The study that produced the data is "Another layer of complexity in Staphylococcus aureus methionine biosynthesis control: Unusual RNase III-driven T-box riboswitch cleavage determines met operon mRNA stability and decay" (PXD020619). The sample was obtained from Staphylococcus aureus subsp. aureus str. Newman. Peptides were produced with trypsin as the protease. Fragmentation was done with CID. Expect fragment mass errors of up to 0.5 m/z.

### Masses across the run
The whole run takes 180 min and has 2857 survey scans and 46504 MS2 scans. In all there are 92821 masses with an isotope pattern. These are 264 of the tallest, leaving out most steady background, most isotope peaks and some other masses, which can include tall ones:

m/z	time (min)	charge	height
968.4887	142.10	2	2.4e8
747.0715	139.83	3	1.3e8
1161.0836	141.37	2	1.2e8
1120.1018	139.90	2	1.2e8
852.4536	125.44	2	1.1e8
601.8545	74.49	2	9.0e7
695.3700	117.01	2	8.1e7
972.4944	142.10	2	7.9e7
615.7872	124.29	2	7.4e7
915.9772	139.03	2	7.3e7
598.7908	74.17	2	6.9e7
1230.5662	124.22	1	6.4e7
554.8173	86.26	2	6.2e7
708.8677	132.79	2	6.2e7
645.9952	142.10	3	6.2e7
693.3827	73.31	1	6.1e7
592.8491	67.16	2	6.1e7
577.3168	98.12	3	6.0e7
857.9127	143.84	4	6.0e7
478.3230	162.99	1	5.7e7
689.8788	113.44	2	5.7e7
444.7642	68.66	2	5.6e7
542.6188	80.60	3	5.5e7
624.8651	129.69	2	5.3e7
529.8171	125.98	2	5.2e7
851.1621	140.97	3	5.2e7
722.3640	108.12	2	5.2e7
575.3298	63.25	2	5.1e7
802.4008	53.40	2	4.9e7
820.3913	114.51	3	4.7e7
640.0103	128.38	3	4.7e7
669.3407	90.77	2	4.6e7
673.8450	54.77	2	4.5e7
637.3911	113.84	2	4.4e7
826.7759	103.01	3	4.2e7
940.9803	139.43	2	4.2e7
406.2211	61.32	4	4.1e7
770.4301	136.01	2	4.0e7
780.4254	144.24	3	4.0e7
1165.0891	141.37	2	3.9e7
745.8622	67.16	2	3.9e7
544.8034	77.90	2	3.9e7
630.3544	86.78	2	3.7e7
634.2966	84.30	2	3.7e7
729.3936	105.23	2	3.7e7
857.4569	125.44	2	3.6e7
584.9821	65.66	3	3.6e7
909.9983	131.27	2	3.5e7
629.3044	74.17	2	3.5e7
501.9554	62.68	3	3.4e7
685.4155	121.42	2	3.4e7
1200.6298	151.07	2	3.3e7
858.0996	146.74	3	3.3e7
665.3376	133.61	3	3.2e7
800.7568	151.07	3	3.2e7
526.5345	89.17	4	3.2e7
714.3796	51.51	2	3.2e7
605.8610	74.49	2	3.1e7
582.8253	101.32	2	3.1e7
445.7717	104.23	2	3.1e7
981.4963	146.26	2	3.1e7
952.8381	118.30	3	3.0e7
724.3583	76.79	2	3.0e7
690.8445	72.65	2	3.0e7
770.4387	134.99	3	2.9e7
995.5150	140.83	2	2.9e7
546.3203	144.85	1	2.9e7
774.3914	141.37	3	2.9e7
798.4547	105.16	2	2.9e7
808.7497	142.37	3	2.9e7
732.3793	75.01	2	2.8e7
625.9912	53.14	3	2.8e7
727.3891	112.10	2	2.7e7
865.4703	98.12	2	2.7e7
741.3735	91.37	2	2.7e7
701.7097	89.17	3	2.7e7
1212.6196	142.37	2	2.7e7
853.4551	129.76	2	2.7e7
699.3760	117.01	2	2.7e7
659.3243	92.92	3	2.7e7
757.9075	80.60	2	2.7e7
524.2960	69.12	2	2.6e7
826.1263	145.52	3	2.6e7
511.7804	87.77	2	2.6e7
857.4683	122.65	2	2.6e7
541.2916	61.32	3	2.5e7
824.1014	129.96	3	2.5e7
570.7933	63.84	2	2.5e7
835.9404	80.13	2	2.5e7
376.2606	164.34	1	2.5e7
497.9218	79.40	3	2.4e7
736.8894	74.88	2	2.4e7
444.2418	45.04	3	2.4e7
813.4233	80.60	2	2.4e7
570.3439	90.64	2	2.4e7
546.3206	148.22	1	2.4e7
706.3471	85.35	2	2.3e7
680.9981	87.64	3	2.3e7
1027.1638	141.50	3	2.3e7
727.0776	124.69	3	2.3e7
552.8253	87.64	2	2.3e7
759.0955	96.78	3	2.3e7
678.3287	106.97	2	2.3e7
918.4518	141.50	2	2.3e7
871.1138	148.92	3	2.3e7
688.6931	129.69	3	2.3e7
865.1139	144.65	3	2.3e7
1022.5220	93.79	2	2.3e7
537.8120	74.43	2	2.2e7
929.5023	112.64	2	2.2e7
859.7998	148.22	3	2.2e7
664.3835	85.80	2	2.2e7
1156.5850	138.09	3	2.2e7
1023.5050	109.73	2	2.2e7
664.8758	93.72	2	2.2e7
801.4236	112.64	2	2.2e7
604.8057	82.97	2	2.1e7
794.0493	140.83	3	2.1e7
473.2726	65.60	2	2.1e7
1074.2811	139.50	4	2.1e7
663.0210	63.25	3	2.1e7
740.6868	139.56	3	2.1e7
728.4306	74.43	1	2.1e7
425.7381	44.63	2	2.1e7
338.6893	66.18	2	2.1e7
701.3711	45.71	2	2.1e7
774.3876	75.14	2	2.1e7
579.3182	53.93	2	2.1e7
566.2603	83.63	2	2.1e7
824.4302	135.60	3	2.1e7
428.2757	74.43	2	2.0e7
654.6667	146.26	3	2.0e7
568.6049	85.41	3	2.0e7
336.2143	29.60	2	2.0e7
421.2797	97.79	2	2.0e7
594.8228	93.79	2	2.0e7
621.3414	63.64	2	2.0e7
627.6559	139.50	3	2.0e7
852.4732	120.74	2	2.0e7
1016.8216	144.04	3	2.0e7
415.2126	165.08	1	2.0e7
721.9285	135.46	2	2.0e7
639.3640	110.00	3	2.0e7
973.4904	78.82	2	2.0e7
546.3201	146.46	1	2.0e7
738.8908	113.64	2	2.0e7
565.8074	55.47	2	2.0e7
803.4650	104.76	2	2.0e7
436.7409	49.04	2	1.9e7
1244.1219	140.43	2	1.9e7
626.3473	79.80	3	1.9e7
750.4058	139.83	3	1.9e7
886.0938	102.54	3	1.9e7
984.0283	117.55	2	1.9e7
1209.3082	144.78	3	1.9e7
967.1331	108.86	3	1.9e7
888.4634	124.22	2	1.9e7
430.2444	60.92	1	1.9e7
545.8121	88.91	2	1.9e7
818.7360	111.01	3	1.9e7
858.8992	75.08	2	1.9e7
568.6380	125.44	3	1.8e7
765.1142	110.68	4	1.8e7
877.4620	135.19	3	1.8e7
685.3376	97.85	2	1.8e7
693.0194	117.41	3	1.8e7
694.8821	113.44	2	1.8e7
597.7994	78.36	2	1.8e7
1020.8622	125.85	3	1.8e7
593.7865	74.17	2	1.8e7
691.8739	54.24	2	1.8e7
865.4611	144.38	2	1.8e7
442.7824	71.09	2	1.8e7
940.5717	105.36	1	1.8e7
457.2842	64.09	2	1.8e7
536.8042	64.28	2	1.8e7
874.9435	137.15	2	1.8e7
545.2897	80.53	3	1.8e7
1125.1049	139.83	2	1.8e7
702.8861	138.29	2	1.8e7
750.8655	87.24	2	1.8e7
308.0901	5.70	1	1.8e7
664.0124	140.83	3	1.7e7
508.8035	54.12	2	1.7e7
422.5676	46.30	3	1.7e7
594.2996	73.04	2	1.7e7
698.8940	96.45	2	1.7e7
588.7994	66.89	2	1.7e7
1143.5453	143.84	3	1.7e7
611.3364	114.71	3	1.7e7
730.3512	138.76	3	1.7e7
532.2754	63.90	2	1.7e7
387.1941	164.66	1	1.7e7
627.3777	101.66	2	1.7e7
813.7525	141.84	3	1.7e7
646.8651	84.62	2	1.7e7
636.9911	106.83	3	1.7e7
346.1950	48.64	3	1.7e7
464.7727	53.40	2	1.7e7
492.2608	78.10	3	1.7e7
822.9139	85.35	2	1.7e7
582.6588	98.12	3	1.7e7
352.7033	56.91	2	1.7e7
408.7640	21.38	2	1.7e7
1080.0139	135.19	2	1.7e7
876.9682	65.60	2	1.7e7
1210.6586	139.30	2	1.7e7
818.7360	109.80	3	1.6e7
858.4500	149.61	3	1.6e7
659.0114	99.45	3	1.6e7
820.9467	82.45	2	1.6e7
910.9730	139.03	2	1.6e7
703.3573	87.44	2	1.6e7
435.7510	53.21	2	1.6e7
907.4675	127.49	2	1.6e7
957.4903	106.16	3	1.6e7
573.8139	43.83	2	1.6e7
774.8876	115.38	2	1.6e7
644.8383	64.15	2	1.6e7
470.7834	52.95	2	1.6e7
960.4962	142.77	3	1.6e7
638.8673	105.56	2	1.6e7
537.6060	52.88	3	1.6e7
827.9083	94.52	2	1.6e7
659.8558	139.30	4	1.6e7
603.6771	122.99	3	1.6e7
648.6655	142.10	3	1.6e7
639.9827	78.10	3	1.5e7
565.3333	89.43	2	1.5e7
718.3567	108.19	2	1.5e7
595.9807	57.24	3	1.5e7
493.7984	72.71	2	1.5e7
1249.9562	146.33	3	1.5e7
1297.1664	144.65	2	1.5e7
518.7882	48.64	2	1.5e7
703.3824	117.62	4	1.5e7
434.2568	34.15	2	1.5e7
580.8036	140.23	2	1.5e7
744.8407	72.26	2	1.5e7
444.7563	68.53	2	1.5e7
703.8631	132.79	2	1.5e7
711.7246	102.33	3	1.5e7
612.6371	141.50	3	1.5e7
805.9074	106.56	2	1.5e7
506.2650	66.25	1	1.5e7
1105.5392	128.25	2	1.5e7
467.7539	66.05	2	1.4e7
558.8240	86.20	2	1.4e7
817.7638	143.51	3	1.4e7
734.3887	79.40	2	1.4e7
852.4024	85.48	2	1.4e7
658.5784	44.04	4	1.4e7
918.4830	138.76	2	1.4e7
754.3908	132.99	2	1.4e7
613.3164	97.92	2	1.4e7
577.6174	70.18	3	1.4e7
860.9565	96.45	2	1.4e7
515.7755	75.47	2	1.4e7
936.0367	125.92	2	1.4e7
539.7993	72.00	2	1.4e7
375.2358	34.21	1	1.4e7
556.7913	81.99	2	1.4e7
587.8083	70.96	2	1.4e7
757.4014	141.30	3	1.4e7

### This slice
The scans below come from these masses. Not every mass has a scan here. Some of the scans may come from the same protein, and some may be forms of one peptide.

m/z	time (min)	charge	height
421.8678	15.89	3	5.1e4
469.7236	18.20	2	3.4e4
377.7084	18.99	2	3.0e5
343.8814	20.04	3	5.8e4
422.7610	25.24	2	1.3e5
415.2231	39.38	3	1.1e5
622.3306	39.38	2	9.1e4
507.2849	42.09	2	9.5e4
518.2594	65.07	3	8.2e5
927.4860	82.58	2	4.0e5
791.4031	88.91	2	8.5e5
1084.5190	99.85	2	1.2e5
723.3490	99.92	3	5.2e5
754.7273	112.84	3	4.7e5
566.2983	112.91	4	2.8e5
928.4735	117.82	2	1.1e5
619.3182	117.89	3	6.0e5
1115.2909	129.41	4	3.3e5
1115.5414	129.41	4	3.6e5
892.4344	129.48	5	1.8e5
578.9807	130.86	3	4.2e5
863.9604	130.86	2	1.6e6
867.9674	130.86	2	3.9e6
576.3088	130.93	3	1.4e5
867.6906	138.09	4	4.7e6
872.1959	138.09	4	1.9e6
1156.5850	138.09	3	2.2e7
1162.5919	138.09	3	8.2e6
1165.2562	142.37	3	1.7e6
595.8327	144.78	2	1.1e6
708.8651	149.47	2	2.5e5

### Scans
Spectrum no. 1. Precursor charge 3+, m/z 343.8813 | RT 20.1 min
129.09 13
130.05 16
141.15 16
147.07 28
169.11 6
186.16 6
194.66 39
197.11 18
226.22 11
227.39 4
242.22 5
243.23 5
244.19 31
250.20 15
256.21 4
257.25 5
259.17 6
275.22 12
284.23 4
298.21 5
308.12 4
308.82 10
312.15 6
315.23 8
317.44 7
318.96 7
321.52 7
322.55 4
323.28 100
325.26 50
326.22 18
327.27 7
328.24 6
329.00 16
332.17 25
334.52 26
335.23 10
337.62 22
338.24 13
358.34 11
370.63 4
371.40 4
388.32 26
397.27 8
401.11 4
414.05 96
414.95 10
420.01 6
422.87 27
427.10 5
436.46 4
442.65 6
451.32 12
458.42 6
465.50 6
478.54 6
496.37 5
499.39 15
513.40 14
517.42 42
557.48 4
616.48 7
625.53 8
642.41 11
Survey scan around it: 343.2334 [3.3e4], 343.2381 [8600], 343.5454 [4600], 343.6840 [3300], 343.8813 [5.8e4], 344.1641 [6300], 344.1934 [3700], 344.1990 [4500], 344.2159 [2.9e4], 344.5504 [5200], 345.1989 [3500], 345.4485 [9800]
Annotation: 129.09 [y1-H2O] | 130.05 [y1-NH3] | 147.07 [y1] | 186.16 [b1] | 194.66 [y3++] | 259.17 [y4++] | 275.22 [y2] | 308.82 [y5++] | 315.23 [b2] | 338.24 [parent-H2O+++] | 358.34 [y6++] | 388.32 [y3] | 397.27 [b3-NH3] | 414.05 [b3 or y7-H2O++] | 422.87 [y7++] | 513.40 [b4] | 517.42 [y4] | 616.48 [y5] | 642.41 [b5]
Peptide call: [Carbamidomethyl]-KEVVELKK
Confidence in the match: 70%
Source protein: Small ribosomal subunit protein uS2 (rpsB, A6QGF6), if the peptide is right

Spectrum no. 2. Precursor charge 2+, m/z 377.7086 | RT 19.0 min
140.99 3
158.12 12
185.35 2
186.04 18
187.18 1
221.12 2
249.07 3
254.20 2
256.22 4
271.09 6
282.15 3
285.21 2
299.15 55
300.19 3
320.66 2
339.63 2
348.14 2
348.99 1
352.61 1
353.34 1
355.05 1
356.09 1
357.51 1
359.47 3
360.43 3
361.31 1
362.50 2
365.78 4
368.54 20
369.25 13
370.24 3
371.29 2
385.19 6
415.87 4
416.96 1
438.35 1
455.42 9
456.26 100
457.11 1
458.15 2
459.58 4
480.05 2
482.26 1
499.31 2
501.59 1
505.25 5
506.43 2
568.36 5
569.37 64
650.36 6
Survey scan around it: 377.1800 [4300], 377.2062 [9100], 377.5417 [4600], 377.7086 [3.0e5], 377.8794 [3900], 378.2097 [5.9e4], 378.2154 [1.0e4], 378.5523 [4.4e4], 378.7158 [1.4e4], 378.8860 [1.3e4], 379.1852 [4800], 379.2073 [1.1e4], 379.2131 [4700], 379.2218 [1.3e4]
Annotation: 158.12 [a2] | 186.04 [b2] | 256.22 [y2] | 282.15 [b3-NH3] | 299.15 [b3] | 320.66 [y6++] | 368.54 [parent-H2O++] | 370.24 [b4] | 385.19 [y3] | 456.26 [y4] | 457.11 [y4 13C] | 569.37 [y5]
Peptide call: NAIAEAR[Label:13C(6)15N(4)]
Confidence in the match: 99%
Source protein: Small ribosomal subunit protein uS2 (rpsB, A6QGF6)

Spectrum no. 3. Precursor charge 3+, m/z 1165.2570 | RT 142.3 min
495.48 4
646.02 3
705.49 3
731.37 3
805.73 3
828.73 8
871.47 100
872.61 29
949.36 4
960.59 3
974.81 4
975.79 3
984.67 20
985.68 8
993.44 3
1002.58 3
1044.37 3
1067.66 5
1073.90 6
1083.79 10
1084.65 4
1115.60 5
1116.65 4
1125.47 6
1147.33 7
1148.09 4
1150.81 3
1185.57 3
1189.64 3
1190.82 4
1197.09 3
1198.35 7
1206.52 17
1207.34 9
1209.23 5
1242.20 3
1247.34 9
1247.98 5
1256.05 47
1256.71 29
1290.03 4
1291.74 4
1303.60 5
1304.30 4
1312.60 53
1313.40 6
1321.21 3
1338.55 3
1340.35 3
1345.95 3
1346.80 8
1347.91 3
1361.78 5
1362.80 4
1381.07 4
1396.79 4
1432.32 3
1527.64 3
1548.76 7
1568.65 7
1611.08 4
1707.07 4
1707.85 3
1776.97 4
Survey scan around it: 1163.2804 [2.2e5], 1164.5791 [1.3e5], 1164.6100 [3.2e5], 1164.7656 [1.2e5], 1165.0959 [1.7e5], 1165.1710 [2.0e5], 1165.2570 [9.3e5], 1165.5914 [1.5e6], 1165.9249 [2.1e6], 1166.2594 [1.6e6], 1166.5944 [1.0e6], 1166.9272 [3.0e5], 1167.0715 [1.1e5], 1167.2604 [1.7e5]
Annotation: 495.48 [b4] | 705.49 [b6] | 871.47 [y8] | 872.61 [y8 13C] | 974.81 [b9] | 975.79 [b9 13C] | 984.67 [y9] | 985.68 [y9 13C] | 1073.90 [b10] | 1083.79 [y10] | 1084.65 [y10 13C] | 1206.52 [b21++] | 1256.05 [b22++] | 1290.03 [b12] | 1312.60 [b23++] | 1345.95 [y24++] | 1361.78 [y12] | 1362.80 [y12 13C] | 1568.65 [b28++]
Peptide call: [Delta:H(2)C(2)]-KLNIPIVGIVDTNC[Carbamidomethyl]DPDEIDYVIPANDDAIR
Confidence in the match: 30%
Source protein: Small ribosomal subunit protein uS2 (rpsB, A6QGF6), if the peptide is right

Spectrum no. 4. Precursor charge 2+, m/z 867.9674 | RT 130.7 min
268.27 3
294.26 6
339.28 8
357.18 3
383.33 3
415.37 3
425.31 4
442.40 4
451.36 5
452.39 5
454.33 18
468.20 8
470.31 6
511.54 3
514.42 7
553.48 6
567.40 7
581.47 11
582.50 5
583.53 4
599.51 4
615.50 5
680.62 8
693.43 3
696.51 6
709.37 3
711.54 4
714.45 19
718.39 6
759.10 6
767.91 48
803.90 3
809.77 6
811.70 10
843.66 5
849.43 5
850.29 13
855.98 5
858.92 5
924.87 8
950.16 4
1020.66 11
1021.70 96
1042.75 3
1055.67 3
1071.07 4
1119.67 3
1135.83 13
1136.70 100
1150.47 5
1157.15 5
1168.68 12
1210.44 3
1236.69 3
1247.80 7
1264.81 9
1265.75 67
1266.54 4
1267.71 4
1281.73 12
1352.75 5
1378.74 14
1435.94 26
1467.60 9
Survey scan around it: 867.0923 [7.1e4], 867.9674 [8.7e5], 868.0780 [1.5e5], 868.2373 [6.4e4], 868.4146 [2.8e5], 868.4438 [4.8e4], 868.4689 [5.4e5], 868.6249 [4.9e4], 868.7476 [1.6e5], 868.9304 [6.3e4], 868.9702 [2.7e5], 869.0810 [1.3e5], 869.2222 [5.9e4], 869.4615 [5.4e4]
Annotation: 268.27 [y2] | 339.28 [b4-H2O] | 357.18 [b4] | 383.33 [y3] | 442.40 [a5] | 452.39 [b5-H2O] | 454.33 [y4] | 470.31 [b5] | 511.54 [y9++] | 567.40 [y5] | 581.47 [b6-H2O] | 582.50 [b6-H2O 13C] | 599.51 [b6] | 680.62 [y6] | 696.51 [b7-H2O] | 714.45 [b7] | 767.91 [y14++] | 809.77 [y7] | 811.70 [y15++ or b8] | 1021.70 [y9] | 1055.67 [b10] | 1119.67 [y10-NH3] | 1136.70 [y10] | 1168.68 [b11] | 1247.80 [y11-H2O] | 1265.75 [y11] | 1281.73 [b12] | 1352.75 [b13] | 1378.74 [y12] | 1435.94 [y13] | 1467.60 [b14]
Peptide call: LSVGLEDPDELIADIK[Label:13C(6)15N(2)]
Confidence in the match: 99%
Source protein: cysteine-S-conjugate beta-lyase (NWMN_0350, A0A0H3K6W7)

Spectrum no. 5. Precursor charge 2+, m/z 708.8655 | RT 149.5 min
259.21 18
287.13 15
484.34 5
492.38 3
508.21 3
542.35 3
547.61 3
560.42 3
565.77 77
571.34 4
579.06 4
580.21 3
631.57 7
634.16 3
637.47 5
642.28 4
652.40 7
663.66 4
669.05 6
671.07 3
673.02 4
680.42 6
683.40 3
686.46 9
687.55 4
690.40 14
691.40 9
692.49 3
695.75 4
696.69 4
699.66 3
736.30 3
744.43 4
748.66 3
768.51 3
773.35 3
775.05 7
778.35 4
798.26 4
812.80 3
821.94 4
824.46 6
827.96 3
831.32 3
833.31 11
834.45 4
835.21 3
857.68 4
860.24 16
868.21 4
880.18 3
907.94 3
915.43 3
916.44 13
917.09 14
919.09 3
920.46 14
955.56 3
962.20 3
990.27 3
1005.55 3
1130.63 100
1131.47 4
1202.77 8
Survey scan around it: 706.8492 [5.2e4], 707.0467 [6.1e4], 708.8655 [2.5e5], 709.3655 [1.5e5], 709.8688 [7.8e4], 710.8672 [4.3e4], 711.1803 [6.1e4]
Annotation: 259.21 [a2] | 287.13 [b2] | 565.77 [y9++] | 571.34 [y4] | 686.46 [y5] | 687.55 [y5 13C] | 833.31 [y6] | 834.45 [y6 13C] | 920.46 [y7] | 1130.63 [y9] | 1131.47 [y9 13C]
Peptide call: [Delta:H(2)C(2)]-LFPLSFDNYFK
Confidence in the match: 60%
Source protein: Putative formate dehydrogenase SAV2309 (SAV2309, Q931G2) (or a close relative), if the peptide is right

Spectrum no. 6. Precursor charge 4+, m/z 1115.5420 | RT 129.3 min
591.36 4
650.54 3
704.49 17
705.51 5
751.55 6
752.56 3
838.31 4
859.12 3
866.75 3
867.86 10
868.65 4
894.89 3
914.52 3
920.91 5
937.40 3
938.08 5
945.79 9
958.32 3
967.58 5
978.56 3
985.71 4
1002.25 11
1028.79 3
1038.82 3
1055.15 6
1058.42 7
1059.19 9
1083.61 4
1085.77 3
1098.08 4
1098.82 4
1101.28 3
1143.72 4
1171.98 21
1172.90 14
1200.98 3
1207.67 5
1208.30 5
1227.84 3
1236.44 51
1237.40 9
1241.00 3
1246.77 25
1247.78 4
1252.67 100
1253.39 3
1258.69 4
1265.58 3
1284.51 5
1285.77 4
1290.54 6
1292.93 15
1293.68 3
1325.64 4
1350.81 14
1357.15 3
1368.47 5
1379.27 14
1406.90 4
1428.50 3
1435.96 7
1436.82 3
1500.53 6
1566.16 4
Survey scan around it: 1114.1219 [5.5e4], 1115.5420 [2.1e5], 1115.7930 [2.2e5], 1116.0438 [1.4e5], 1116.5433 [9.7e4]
Annotation: 591.36 [b5] | 650.54 [y5] | 704.49 [b6] | 705.51 [b6 13C] | 751.55 [y6] | 752.56 [y6 13C] | 914.52 [b8] | 945.79 [y16++] | 967.58 [y8] | 1002.25 [y17++] | 1028.79 [b9] | 1171.98 [y20++ or b22++] | 1207.67 [y21++] | 1236.44 [y22++] | 1252.67 [y34+++] | 1258.69 [y10] | 1292.93 [y23++] | 1435.96 [y26++] | 1500.53 [y27++]
Peptide call: GKEIYIPLNNDAMENGDLGAINLLTNSDVDQYTDTPSYKR with an M+1 precursor
Confidence in the match: 50%
Other possibilities: GKEIYIPLNNDAMEN[Deamidated]GDLGAINLLTNSDVDQYTDTPSYKR (confidence 20%)
Source protein: Putative formate dehydrogenase SAV2309 (SAV2309, Q931G2) (or a close relative), if the peptide is right

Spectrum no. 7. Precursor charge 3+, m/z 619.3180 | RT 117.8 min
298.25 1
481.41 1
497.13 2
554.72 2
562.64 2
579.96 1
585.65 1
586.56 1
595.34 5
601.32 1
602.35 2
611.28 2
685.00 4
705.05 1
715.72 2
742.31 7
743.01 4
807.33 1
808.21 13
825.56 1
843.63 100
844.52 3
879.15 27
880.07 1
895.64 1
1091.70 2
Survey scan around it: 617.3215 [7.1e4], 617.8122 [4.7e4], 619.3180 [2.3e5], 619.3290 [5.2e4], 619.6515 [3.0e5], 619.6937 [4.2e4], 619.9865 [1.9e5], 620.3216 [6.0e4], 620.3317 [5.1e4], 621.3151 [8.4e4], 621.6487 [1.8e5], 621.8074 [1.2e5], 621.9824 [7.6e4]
Annotation: 554.72 [y9++] | 595.34 [y5] | 602.35 [y10-H2O++] | 611.28 [y10++] | 685.00 [y11++] | 742.31 [y12++] | 808.21 [y13++] | 843.63 [y14++] | 879.15 [y15++]
Peptide call: VAAMDFIFK[Label:13C(6)15N(2)]DDPAELR[Label:13C(6)15N(4)]
Confidence in the match: 99%
Source protein: Accessory gene regulator protein A (agrA, P0A0I7)

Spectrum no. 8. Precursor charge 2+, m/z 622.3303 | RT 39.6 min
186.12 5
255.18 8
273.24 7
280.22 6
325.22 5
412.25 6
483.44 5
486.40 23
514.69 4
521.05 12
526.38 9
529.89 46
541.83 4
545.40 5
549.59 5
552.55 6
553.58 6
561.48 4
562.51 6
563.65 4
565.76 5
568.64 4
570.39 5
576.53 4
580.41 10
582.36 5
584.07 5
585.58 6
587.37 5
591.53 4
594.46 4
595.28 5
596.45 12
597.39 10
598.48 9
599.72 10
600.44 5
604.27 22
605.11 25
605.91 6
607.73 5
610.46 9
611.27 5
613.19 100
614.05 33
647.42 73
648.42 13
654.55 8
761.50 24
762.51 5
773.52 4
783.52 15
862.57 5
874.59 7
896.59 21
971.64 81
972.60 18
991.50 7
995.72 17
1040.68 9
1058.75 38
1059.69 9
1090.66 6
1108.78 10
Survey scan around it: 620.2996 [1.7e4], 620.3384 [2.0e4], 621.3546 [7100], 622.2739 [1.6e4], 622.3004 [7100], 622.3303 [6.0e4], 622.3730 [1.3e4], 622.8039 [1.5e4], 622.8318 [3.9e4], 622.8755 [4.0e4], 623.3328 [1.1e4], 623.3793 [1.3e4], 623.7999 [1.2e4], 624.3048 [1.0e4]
Annotation: 186.12 [b2] | 255.18 [b3-H2O] | 273.24 [b3] | 483.44 [b5] | 486.40 [y8++] | 521.05 [y9-H2O++] | 529.89 [y9++] | 580.41 [b6-NH3] | 613.19 [parent-H2O++] | 647.42 [y5] | 648.42 [y5 13C] | 761.50 [y6] | 762.51 [y6 13C] | 874.59 [y7] | 971.64 [y8] | 972.60 [y8 13C] | 1040.68 [y9-H2O] | 1058.75 [y9] | 1059.69 [y9 13C]
Peptide call: GKSPLNPNNFR
Confidence in the match: 99%
Source protein: Putative formate dehydrogenase SAV2309 (SAV2309, Q931G2) (or a close relative)

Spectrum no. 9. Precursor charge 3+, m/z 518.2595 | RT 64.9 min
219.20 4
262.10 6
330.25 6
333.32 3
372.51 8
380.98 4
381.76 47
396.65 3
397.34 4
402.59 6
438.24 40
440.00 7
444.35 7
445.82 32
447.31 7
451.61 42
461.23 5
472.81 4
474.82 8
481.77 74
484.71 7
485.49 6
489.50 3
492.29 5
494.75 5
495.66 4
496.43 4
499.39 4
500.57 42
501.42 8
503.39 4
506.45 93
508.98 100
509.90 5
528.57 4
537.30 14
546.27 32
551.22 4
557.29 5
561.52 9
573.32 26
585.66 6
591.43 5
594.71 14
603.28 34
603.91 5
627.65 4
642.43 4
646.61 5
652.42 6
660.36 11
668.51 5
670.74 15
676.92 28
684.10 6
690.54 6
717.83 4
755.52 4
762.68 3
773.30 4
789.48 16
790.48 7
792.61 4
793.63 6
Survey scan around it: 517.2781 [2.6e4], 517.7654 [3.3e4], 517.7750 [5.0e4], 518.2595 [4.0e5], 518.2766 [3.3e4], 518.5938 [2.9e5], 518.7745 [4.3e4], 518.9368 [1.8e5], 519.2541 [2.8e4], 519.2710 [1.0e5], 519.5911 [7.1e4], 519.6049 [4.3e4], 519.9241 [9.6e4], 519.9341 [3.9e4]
Annotation: 381.76 [y6++] | 438.24 [y7++] | 451.61 [y11+++] | 481.77 [y8++] | 537.30 [y9-H2O++] | 546.27 [y9++] | 573.32 [b5-H2O] | 594.71 [y10-H2O++ or y10-NH3++] | 603.28 [y10++] | 660.36 [b6-H2O] | 676.92 [y11++]
Peptide call: EAFNESIPHTIER[Label:13C(6)15N(4)]
Confidence in the match: 50%
Other possibilities: EAFNESIPHTLER[Label:13C(6)15N(4)] (confidence 50%)
Mass alone cannot separate the I and L versions.
Source protein: cysteine-S-conjugate beta-lyase (NWMN_0350, A0A0H3K6W7)

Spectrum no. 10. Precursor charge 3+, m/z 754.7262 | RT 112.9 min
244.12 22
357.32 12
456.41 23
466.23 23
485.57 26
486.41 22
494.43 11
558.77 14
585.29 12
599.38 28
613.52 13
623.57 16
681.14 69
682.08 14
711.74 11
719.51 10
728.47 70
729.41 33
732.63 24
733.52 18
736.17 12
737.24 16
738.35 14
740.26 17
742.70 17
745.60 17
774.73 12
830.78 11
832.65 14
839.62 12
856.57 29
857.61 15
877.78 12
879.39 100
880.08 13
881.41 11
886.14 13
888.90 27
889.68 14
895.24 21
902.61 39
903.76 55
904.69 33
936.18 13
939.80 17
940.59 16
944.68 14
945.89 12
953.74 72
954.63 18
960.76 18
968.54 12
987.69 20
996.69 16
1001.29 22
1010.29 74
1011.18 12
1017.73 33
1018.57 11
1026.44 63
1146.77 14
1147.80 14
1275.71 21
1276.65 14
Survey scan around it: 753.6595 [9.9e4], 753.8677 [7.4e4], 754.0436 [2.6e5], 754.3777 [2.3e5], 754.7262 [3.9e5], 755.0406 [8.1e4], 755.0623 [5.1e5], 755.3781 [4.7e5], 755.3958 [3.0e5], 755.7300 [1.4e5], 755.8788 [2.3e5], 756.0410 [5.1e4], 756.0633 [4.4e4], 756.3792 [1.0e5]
Annotation: 244.12 [y2] | 357.32 [y3 or b3] | 456.41 [y4] | 494.43 [b8++] | 558.77 [b9++] | 585.29 [y5] | 599.38 [b5] | 623.57 [b10++] | 681.14 [b11++] | 728.47 [b6] | 729.41 [b6 13C] | 732.63 [y6] | 832.65 [y14++] | 839.62 [b14++ or b7-NH3] | 856.57 [b7] | 857.61 [b7 13C] | 888.90 [y15++] | 895.24 [b15-H2O++] | 902.61 [y8] | 903.76 [b15++] | 944.68 [b16-H2O++ or y16-H2O++] | 953.74 [y16++ or b16++] | 987.69 [b8] | 1001.29 [b17-H2O++] | 1010.29 [b17++] | 1017.73 [y9] | 1018.57 [y9 13C] | 1146.77 [y10] | 1275.71 [y11] | 1276.65 [y11 13C]
Peptide call: RISEIEKMEEDGLFEVLPK
Confidence in the match: 99%
Source protein: Small ribosomal subunit protein uS2 (rpsB, A6QGF6)

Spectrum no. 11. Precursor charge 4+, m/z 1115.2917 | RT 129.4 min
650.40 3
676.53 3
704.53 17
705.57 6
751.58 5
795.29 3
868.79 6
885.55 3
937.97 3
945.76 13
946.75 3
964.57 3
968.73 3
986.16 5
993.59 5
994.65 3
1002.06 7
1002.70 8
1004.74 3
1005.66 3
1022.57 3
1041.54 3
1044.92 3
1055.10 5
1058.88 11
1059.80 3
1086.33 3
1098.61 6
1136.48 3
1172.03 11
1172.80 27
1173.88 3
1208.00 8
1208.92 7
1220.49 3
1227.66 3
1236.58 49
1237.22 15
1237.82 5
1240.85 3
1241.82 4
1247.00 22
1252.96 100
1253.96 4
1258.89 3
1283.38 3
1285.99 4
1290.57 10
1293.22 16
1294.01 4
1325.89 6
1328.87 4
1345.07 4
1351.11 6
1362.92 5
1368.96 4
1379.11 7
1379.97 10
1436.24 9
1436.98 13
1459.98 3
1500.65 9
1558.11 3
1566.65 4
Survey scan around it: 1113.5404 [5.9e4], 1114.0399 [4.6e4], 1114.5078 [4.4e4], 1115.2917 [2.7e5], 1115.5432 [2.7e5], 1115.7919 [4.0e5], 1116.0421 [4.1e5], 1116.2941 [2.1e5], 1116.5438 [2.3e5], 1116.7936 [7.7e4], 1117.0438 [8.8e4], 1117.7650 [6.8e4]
Annotation: 650.40 [y5] | 704.53 [b6] | 705.57 [b6 13C] | 751.58 [y6] | 945.76 [y16++] | 1058.88 [b20++ or y18++] | 1172.03 [y20++ or b22++] | 1208.00 [y21++] | 1236.58 [y22++] | 1328.87 [b12] | 1500.65 [y27++]
Peptide call: GKEIYIPLNNDAMENGDLGAINLLTNSDVDQYTDTPSYKR
Confidence in the match: 90%
Source protein: Putative formate dehydrogenase SAV2309 (SAV2309, Q931G2) (or a close relative)

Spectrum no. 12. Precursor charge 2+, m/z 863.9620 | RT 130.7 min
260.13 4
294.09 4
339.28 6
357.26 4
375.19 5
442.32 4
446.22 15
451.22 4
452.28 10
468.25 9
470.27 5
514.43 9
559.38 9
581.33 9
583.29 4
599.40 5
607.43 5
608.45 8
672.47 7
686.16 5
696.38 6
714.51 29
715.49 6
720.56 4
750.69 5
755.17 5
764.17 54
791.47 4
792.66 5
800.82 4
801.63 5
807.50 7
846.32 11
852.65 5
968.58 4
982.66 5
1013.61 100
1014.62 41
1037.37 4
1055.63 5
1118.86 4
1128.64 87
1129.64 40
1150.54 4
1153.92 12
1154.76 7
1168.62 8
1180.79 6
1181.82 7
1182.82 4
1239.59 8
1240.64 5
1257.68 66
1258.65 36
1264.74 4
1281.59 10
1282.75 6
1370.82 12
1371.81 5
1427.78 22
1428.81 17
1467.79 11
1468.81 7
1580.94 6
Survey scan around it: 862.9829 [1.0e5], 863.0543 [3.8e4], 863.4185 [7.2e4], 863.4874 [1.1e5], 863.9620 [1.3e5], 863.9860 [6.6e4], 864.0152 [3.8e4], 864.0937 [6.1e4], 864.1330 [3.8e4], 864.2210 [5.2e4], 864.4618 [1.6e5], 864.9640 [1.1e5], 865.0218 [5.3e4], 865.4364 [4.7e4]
Compared with scan 4, the neutral mass is about 8.01 Da lighter. The peaks in common include that scan's b5, b6, b7, b10, b11, b12 and b14. Moved by the same mass: that scan's y2 to 260.13, y3 to 375.19, y4 to 446.22, y5 to 559.38, y6 to 672.47.
Annotation: 260.13 [y2] | 339.28 [b4-H2O] | 375.19 [y3] | 442.32 [a5] | 446.22 [y4] | 452.28 [b5-H2O] | 470.27 [b5] | 559.38 [y5] | 581.33 [b6-H2O] | 599.40 [b6] | 672.47 [y6] | 696.38 [b7-H2O] | 714.51 [b7] | 715.49 [b7 13C] | 764.17 [y14++] | 801.63 [y7] | 807.50 [y15++] | 1013.61 [y9] | 1014.62 [y9 13C] | 1055.63 [b10] | 1128.64 [y10] | 1129.64 [y10 13C] | 1150.54 [b11-H2O] | 1168.62 [b11] | 1239.59 [y11-H2O] | 1257.68 [y11] | 1258.65 [y11 13C] | 1281.59 [b12] | 1282.75 [b12 13C] | 1370.82 [y12] | 1371.81 [y12 13C] | 1427.78 [y13] | 1428.81 [y13 13C] | 1467.79 [b14] | 1468.81 [b14 13C] | 1580.94 [b15]
Peptide call: LSVGLEDPDELIADIK
Confidence in the match: 99%
Source protein: cysteine-S-conjugate beta-lyase (NWMN_0350, A0A0H3K6W7)

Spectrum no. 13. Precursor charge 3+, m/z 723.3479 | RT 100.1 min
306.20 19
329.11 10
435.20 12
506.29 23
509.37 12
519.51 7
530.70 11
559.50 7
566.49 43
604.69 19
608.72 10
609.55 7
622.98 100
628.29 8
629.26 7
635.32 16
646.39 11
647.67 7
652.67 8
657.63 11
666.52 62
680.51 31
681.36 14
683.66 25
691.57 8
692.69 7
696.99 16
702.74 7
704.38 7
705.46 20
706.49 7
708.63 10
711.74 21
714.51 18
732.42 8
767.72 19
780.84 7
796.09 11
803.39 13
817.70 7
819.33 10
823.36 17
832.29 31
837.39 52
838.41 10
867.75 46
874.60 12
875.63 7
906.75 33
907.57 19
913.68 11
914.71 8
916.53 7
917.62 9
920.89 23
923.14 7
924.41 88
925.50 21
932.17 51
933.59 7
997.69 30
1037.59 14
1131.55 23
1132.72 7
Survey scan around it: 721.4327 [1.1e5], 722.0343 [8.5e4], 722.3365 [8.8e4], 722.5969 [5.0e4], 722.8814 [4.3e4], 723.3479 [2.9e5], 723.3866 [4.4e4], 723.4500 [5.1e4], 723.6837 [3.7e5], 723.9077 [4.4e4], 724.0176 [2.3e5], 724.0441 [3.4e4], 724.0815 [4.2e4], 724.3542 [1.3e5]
Annotation: 306.20 [y2] | 329.11 [b3] | 435.20 [y3] | 506.29 [y4] | 519.51 [y9++] | 530.70 [b10++] | 566.49 [b11++] | 622.98 [b12++] | 635.32 [y5] | 646.39 [b6] | 666.52 [b13++] | 704.38 [y6-H2O] | 767.72 [b15++] | 819.33 [y7-H2O] | 832.29 [b16++] | 837.39 [y7] | 838.41 [y7 13C] | 867.75 [b17++] | 920.89 [y17++] | 923.14 [b18-H2O++] | 924.41 [y8] | 925.50 [y8 13C] | 932.17 [b18++] | 997.69 [b19++] | 1037.59 [y9] | 1131.55 [b11] | 1132.72 [b11 13C]
Peptide call: KAEPGYGPLFAISDSEAEMR
Confidence in the match: 99%
Source protein: Putative formate dehydrogenase SAV2309 (SAV2309, Q931G2) (or a close relative)

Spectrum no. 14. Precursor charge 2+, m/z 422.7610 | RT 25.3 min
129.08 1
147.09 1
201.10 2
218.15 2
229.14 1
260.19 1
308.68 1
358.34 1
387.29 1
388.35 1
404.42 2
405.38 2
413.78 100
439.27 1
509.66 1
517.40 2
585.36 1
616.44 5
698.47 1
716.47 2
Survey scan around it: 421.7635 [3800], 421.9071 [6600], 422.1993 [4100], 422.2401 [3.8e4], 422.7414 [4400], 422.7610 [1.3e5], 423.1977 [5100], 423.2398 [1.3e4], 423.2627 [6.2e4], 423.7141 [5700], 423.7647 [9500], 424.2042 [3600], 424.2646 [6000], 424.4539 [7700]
Annotation: 388.35 [y3] | 413.78 [parent-H2O++] | 616.44 [y5]
Peptide call: EVVELKK
Confidence in the match: 98%
Source protein: Small ribosomal subunit protein uS2 (rpsB, A6QGF6)

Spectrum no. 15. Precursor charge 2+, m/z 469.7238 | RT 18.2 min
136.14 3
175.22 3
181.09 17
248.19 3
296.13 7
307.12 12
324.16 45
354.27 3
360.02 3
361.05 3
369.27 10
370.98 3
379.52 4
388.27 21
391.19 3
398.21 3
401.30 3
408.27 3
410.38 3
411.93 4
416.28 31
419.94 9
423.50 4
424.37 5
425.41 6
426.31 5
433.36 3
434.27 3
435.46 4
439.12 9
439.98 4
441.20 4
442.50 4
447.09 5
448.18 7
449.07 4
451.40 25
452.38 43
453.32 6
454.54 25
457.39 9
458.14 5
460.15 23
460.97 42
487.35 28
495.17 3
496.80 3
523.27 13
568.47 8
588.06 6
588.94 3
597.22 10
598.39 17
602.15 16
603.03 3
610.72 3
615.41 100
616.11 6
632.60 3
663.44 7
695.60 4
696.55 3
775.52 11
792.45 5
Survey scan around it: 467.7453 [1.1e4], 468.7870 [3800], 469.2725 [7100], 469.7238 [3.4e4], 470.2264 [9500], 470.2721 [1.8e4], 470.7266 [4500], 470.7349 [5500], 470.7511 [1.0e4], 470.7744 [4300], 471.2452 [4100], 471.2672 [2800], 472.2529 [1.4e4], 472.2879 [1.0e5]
Annotation: 248.19 [y2] | 296.13 [a2] | 307.12 [b2-NH3] | 324.16 [b2] | 388.27 [y7++] | 398.21 [y4-H2O] | 416.28 [y4] | 452.38 [b3] | 453.32 [b3 13C] | 460.97 [parent-H2O++] | 487.35 [y5] | 523.27 [b4] | 598.39 [y6-NH3] | 615.41 [y6] | 775.52 [y7] | 792.45 [b7]
Peptide call: YC[Carbamidomethyl]QAPATK
Confidence in the match: 99%
Source protein: Putative formate dehydrogenase SAV2309 (SAV2309, Q931G2) (or a close relative)

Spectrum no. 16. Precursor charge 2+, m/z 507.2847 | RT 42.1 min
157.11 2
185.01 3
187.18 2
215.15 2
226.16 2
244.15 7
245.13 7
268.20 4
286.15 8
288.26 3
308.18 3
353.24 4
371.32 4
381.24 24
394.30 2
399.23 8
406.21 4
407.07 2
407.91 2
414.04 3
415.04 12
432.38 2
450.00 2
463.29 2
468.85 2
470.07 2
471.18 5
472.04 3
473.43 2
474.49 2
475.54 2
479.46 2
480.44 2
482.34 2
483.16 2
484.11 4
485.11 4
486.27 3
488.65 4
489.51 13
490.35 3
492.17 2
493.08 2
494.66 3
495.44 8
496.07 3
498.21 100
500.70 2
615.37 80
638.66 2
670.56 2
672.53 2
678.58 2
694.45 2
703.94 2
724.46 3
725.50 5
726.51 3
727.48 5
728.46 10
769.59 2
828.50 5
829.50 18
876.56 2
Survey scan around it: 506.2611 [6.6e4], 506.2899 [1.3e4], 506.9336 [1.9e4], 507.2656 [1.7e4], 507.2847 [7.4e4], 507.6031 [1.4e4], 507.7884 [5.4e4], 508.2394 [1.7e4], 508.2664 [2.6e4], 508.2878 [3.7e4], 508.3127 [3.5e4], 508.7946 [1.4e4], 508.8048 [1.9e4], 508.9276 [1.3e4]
Annotation: 268.20 [b3-H2O] | 286.15 [b3] | 308.18 [y5++] | 381.24 [b4-H2O] | 399.23 [b4] | 415.04 [y7++] | 498.21 [parent-H2O++] | 615.37 [y5] | 728.46 [y6] | 829.50 [y7]
Peptide call: ALTIPENQK
Confidence in the match: 95%
Source protein: Aminotransferase (NWMN_2460, A0A0H3KF73)

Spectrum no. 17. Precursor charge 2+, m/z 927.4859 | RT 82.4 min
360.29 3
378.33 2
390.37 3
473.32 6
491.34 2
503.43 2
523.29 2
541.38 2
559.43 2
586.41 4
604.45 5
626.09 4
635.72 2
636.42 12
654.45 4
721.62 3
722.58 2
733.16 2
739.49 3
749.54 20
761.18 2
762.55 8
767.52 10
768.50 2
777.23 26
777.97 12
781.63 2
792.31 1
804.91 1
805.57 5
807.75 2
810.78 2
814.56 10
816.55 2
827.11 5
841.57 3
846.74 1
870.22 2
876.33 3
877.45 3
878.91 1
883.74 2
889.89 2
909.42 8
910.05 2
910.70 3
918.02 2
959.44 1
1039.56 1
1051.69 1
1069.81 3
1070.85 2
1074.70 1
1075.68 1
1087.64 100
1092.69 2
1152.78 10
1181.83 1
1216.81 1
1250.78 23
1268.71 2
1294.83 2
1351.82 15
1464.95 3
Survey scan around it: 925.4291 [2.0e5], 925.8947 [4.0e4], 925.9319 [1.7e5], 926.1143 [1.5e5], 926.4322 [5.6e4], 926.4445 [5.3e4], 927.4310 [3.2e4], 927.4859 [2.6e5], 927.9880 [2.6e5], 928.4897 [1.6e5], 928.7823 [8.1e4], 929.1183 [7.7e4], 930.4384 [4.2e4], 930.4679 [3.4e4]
Annotation: 390.37 [b3] | 503.43 [b4] | 586.41 [b5-H2O] | 604.45 [b5] | 626.09 [y12++] | 733.16 [y14++] | 739.49 [a6] | 749.54 [b6-H2O] | 762.55 [y8] | 767.52 [b6] | 768.50 [b6 13C] | 805.57 [y15-H2O++] | 814.56 [y15++] | 1074.70 [b9-H2O] | 1087.64 [y11] | 1092.69 [b9] | 1250.78 [y12] | 1351.82 [y13] | 1464.95 [y14]
Peptide call: LIYLTYPNNPTGSTATK
Confidence in the match: 90%
Source protein: Aminotransferase (NWMN_2460, A0A0H3KF73)

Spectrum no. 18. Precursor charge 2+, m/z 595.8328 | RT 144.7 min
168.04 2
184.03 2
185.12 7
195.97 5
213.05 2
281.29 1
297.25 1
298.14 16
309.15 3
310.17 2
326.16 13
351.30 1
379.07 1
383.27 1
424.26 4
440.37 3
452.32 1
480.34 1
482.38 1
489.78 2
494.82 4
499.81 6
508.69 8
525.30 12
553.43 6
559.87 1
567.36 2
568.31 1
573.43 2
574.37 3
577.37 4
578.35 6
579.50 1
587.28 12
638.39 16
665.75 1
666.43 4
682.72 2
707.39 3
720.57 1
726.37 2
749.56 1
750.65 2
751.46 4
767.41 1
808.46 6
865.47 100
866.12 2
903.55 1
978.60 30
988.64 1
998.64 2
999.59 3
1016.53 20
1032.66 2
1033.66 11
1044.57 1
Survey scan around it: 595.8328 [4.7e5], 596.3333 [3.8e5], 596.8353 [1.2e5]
Annotation: 185.12 [a1] | 298.14 [a2] | 309.15 [b2-NH3] | 310.17 [y2] | 326.16 [b2] | 424.26 [y3] | 440.37 [b4] | 525.30 [y4] | 553.43 [b5] | 638.39 [y5] | 666.43 [b6] | 751.46 [y6] | 808.46 [y7] | 865.47 [y8] | 978.60 [y9] | 1016.53 [a9] | 1044.57 [b9]
Peptide call: [Delta:H(2)C(2)]-WLGGLLTNYK
Confidence in the match: 60%
Other possibilities: [Delta:H(2)C(2)]-WLGGILTNYK (confidence 25%)
Mass alone cannot separate the I and L versions.
Source protein: Small ribosomal subunit protein uS2 (rpsB, A6QGF6)

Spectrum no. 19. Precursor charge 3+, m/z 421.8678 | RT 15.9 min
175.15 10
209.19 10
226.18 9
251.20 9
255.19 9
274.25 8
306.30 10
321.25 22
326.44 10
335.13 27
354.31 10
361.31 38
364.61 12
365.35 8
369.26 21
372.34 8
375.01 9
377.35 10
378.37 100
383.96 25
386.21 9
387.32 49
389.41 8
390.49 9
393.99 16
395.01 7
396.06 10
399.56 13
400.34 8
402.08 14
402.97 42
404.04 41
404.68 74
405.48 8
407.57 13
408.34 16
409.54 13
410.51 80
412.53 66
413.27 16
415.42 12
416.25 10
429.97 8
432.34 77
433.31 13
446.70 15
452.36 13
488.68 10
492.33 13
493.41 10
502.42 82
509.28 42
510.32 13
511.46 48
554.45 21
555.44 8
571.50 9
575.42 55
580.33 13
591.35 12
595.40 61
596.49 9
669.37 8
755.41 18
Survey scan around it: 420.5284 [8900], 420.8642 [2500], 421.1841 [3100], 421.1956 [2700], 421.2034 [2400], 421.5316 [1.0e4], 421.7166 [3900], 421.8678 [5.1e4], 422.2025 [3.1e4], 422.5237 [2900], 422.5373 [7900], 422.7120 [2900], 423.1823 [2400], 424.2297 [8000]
Annotation: 175.15 [y1] | 226.18 [b2-NH3] | 255.19 [b4++] | 274.25 [y2] | 361.31 [y3] | 372.34 [b3] | 378.37 [y6++] | 432.34 [y4] | 433.31 [y4 13C] | 446.70 [y7++] | 452.36 [b7++] | 492.33 [b4-NH3] | 509.28 [b4] | 510.32 [b4 13C] | 511.46 [y8++] | 575.42 [y9++] | 595.40 [y5] | 596.49 [y5 13C] | 669.37 [b5] | 755.41 [y6]
Peptide call: NKEHC[Carbamidomethyl]YASVR
Confidence in the match: 99%
Source protein: Accessory gene regulator protein A (agrA, P0A0I7)

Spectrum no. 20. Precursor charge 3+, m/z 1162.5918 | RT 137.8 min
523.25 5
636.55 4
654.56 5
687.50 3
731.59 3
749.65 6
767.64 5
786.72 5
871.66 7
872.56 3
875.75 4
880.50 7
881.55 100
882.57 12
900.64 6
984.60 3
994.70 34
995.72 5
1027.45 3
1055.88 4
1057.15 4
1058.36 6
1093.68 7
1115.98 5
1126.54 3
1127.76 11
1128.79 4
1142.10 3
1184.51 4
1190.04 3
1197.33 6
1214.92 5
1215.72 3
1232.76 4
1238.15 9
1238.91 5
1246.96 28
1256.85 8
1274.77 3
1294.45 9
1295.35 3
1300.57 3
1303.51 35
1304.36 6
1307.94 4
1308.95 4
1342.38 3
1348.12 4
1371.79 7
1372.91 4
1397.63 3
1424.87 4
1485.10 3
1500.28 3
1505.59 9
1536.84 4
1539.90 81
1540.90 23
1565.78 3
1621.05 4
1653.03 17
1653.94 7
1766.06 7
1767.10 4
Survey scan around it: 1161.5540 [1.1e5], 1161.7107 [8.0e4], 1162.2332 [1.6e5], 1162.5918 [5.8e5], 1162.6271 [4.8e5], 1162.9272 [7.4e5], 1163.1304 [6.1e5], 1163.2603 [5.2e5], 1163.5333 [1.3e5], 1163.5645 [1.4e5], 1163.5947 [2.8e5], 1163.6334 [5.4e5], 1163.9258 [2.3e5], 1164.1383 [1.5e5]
Annotation: 636.55 [b12++] | 687.50 [b6] | 786.72 [b7] | 881.55 [y8] | 882.57 [y8 13C] | 994.70 [y9] | 995.72 [y9 13C] | 1055.88 [b10] | 1058.36 [b19++] | 1093.68 [y10] | 1197.33 [b21++] | 1246.96 [b22++] | 1294.45 [b23-H2O++] | 1303.51 [b23++] | 1371.79 [y12] | 1372.91 [y12 13C] | 1505.59 [y27++]
Peptide call: K[Label:13C(6)15N(2)]LNIPIVGIVDTNC[Carbamidomethyl]DPDEIDYVIPANDDAIR[Label:13C(6)15N(4)]
Confidence in the match: 90%
Source protein: Small ribosomal subunit protein uS2 (rpsB, A6QGF6)

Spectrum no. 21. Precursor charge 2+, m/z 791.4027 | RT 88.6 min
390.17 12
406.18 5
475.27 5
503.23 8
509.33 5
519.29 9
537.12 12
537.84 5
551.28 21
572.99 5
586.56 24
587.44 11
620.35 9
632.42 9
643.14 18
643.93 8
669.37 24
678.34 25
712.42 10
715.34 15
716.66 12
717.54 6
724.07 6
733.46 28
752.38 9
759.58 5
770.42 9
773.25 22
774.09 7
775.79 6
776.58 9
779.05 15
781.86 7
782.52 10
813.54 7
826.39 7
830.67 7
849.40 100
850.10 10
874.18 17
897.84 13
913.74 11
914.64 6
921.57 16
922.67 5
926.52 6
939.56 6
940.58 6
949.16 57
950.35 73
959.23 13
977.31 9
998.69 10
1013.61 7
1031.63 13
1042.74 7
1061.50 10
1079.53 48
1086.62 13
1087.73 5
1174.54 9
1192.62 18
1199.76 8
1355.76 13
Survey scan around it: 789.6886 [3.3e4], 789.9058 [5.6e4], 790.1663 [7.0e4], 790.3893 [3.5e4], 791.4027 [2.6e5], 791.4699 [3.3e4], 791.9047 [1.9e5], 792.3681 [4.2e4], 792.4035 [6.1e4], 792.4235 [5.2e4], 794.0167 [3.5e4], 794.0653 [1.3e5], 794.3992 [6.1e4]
Annotation: 390.17 [b3] | 503.23 [b4] | 551.28 [y4] | 632.42 [b5] | 678.34 [y11++] | 733.46 [b6] | 752.38 [y6] | 782.52 [parent-H2O++] | 830.67 [b7] | 849.40 [y7] | 950.35 [y8] | 1013.61 [b9-H2O] | 1031.63 [b9] | 1061.50 [y9-H2O] | 1079.53 [y9] | 1192.62 [y10] | 1355.76 [y11]
Peptide call: LIYIETPSNPC[Carbamidomethyl]FK
Confidence in the match: 99%
Source protein: cysteine-S-conjugate beta-lyase (NWMN_0350, A0A0H3K6W7)

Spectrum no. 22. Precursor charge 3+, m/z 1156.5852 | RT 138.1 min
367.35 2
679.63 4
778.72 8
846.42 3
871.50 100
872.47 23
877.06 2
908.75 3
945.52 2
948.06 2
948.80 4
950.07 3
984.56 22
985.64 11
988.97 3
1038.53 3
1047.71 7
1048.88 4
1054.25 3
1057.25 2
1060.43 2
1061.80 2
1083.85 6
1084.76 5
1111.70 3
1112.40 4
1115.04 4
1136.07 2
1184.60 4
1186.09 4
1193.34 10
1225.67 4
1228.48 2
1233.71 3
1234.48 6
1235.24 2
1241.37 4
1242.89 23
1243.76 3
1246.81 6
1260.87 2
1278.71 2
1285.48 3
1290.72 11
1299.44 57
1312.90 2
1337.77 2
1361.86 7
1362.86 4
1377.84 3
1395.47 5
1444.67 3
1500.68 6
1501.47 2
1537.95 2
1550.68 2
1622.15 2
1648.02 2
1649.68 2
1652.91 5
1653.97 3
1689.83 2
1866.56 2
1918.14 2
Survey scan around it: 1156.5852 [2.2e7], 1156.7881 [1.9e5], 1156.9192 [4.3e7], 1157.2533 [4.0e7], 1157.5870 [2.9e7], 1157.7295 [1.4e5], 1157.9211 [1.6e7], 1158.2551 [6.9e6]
Annotation: 679.63 [b6] | 778.72 [b7] | 871.50 [y8] | 872.47 [y8 13C] | 908.75 [y16++] | 948.80 [b9] | 984.56 [y9] | 985.64 [y9 13C] | 1047.71 [b10] | 1048.88 [b10 13C] | 1054.25 [b19++] | 1083.85 [y10] | 1111.70 [b20++] | 1193.34 [b21++] | 1242.89 [b22++] | 1246.81 [y11] | 1260.87 [y22++] | 1299.44 [b23++] | 1361.86 [y12] | 1362.86 [y12 13C] | 1377.84 [b13] | 1395.47 [y25++] | 1500.68 [y27++] | 1537.95 [b14] | 1652.91 [b15] | 1653.97 [b15 13C]
Peptide call: KLNIPIVGIVDTNC[Carbamidomethyl]DPDEIDYVIPANDDAIR
Confidence in the match: 90%
Source protein: Small ribosomal subunit protein uS2 (rpsB, A6QGF6)

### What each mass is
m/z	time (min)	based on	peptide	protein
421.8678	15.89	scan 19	NKEHC[Carbamidomethyl]YASVR	agrA
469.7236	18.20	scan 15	YC[Carbamidomethyl]QAPATK	SAV2309 (or a close relative)
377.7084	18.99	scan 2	NAIAEAR[Label:13C(6)15N(4)]	rpsB
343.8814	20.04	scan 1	[Carbamidomethyl]-KEVVELKK (uncertain)	rpsB, if the peptide is right
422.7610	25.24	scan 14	EVVELKK	rpsB
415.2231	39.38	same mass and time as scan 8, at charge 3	GKSPLNPNNFR	SAV2309 (or a close relative)
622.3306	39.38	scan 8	GKSPLNPNNFR	SAV2309 (or a close relative)
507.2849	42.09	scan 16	ALTIPENQK	Aminotransferase (A0A0H3KF73)
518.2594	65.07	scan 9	EAFNESIPHTIER[Label:13C(6)15N(4)] (I or L uncertain)	cysteine-S-conjugate beta-lyase (A0A0H3K6W7)
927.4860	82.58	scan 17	LIYLTYPNNPTGSTATK	Aminotransferase (A0A0H3KF73)
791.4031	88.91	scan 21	LIYIETPSNPC[Carbamidomethyl]FK	cysteine-S-conjugate beta-lyase (A0A0H3K6W7)
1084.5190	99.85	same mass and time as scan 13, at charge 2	KAEPGYGPLFAISDSEAEMR	SAV2309 (or a close relative)
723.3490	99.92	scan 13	KAEPGYGPLFAISDSEAEMR	SAV2309 (or a close relative)
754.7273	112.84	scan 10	RISEIEKMEEDGLFEVLPK	rpsB
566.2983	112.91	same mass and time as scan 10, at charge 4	RISEIEKMEEDGLFEVLPK	rpsB
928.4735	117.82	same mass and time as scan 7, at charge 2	VAAMDFIFK[Label:13C(6)15N(2)]DDPAELR[Label:13C(6)15N(4)]	agrA
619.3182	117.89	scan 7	VAAMDFIFK[Label:13C(6)15N(2)]DDPAELR[Label:13C(6)15N(4)]	agrA
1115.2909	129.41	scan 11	GKEIYIPLNNDAMENGDLGAINLLTNSDVDQYTDTPSYKR	SAV2309 (or a close relative)
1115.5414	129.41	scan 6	GKEIYIPLNNDAMENGDLGAINLLTNSDVDQYTDTPSYKR with an M+1 precursor (uncertain)	SAV2309 (or a close relative), if the peptide is right
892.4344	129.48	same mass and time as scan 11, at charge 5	GKEIYIPLNNDAMENGDLGAINLLTNSDVDQYTDTPSYKR	SAV2309 (or a close relative)
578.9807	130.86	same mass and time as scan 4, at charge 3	LSVGLEDPDELIADIK[Label:13C(6)15N(2)]	cysteine-S-conjugate beta-lyase (A0A0H3K6W7)
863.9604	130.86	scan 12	LSVGLEDPDELIADIK	cysteine-S-conjugate beta-lyase (A0A0H3K6W7)
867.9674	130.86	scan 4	LSVGLEDPDELIADIK[Label:13C(6)15N(2)]	cysteine-S-conjugate beta-lyase (A0A0H3K6W7)
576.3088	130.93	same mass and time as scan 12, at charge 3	LSVGLEDPDELIADIK	cysteine-S-conjugate beta-lyase (A0A0H3K6W7)
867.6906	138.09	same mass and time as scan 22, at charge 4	KLNIPIVGIVDTNC[Carbamidomethyl]DPDEIDYVIPANDDAIR	rpsB
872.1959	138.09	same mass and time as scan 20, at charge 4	K[Label:13C(6)15N(2)]LNIPIVGIVDTNC[Carbamidomethyl]DPDEIDYVIPANDDAIR[Label:13C(6)15N(4)]	rpsB
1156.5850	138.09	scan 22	KLNIPIVGIVDTNC[Carbamidomethyl]DPDEIDYVIPANDDAIR	rpsB
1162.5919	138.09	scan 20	K[Label:13C(6)15N(2)]LNIPIVGIVDTNC[Carbamidomethyl]DPDEIDYVIPANDDAIR[Label:13C(6)15N(4)]	rpsB
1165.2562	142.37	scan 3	[Delta:H(2)C(2)]-KLNIPIVGIVDTNC[Carbamidomethyl]DPDEIDYVIPANDDAIR (only a guess)	rpsB, if the peptide is right
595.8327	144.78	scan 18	[Delta:H(2)C(2)]-WLGGLLTNYK (I or L uncertain)	rpsB
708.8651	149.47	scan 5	[Delta:H(2)C(2)]-LFPLSFDNYFK (uncertain)	SAV2309 (or a close relative), if the peptide is right

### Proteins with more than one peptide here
- Scans 2, 10, 14, 18, 20 and 22: 5 peptides of Small ribosomal subunit protein uS2 (rpsB, A6QGF6). These scans cover residues 96-105, 113-131, 133-139 and 171-208 of its 255 residues. Scans 1 and 3 may belong here too.
- Scans 4, 9, 12 and 21: 3 peptides of cysteine-S-conjugate beta-lyase (NWMN_0350, A0A0H3K6W7). These scans cover residues 138-150, 354-369 and 374-386 of its 386 residues.
- Scans 7 and 19: 2 peptides of Accessory gene regulator protein A (agrA, P0A0I7). These scans cover residues 102-117 and 224-233 of its 238 residues.
- Scans 8, 11, 13 and 15: 4 peptides of Putative formate dehydrogenase SAV2309 (SAV2309, Q931G2). These scans cover residues 234-253, 389-396, 892-931 and 943-953 of its 984 residues. Each could also come from a close relative. Scans 5 and 6 may belong here too.
- Scans 16 and 17: 2 peptides of Aminotransferase (NWMN_2460, A0A0H3KF73). These scans cover residues 52-60 and 164-180 of its 384 residues.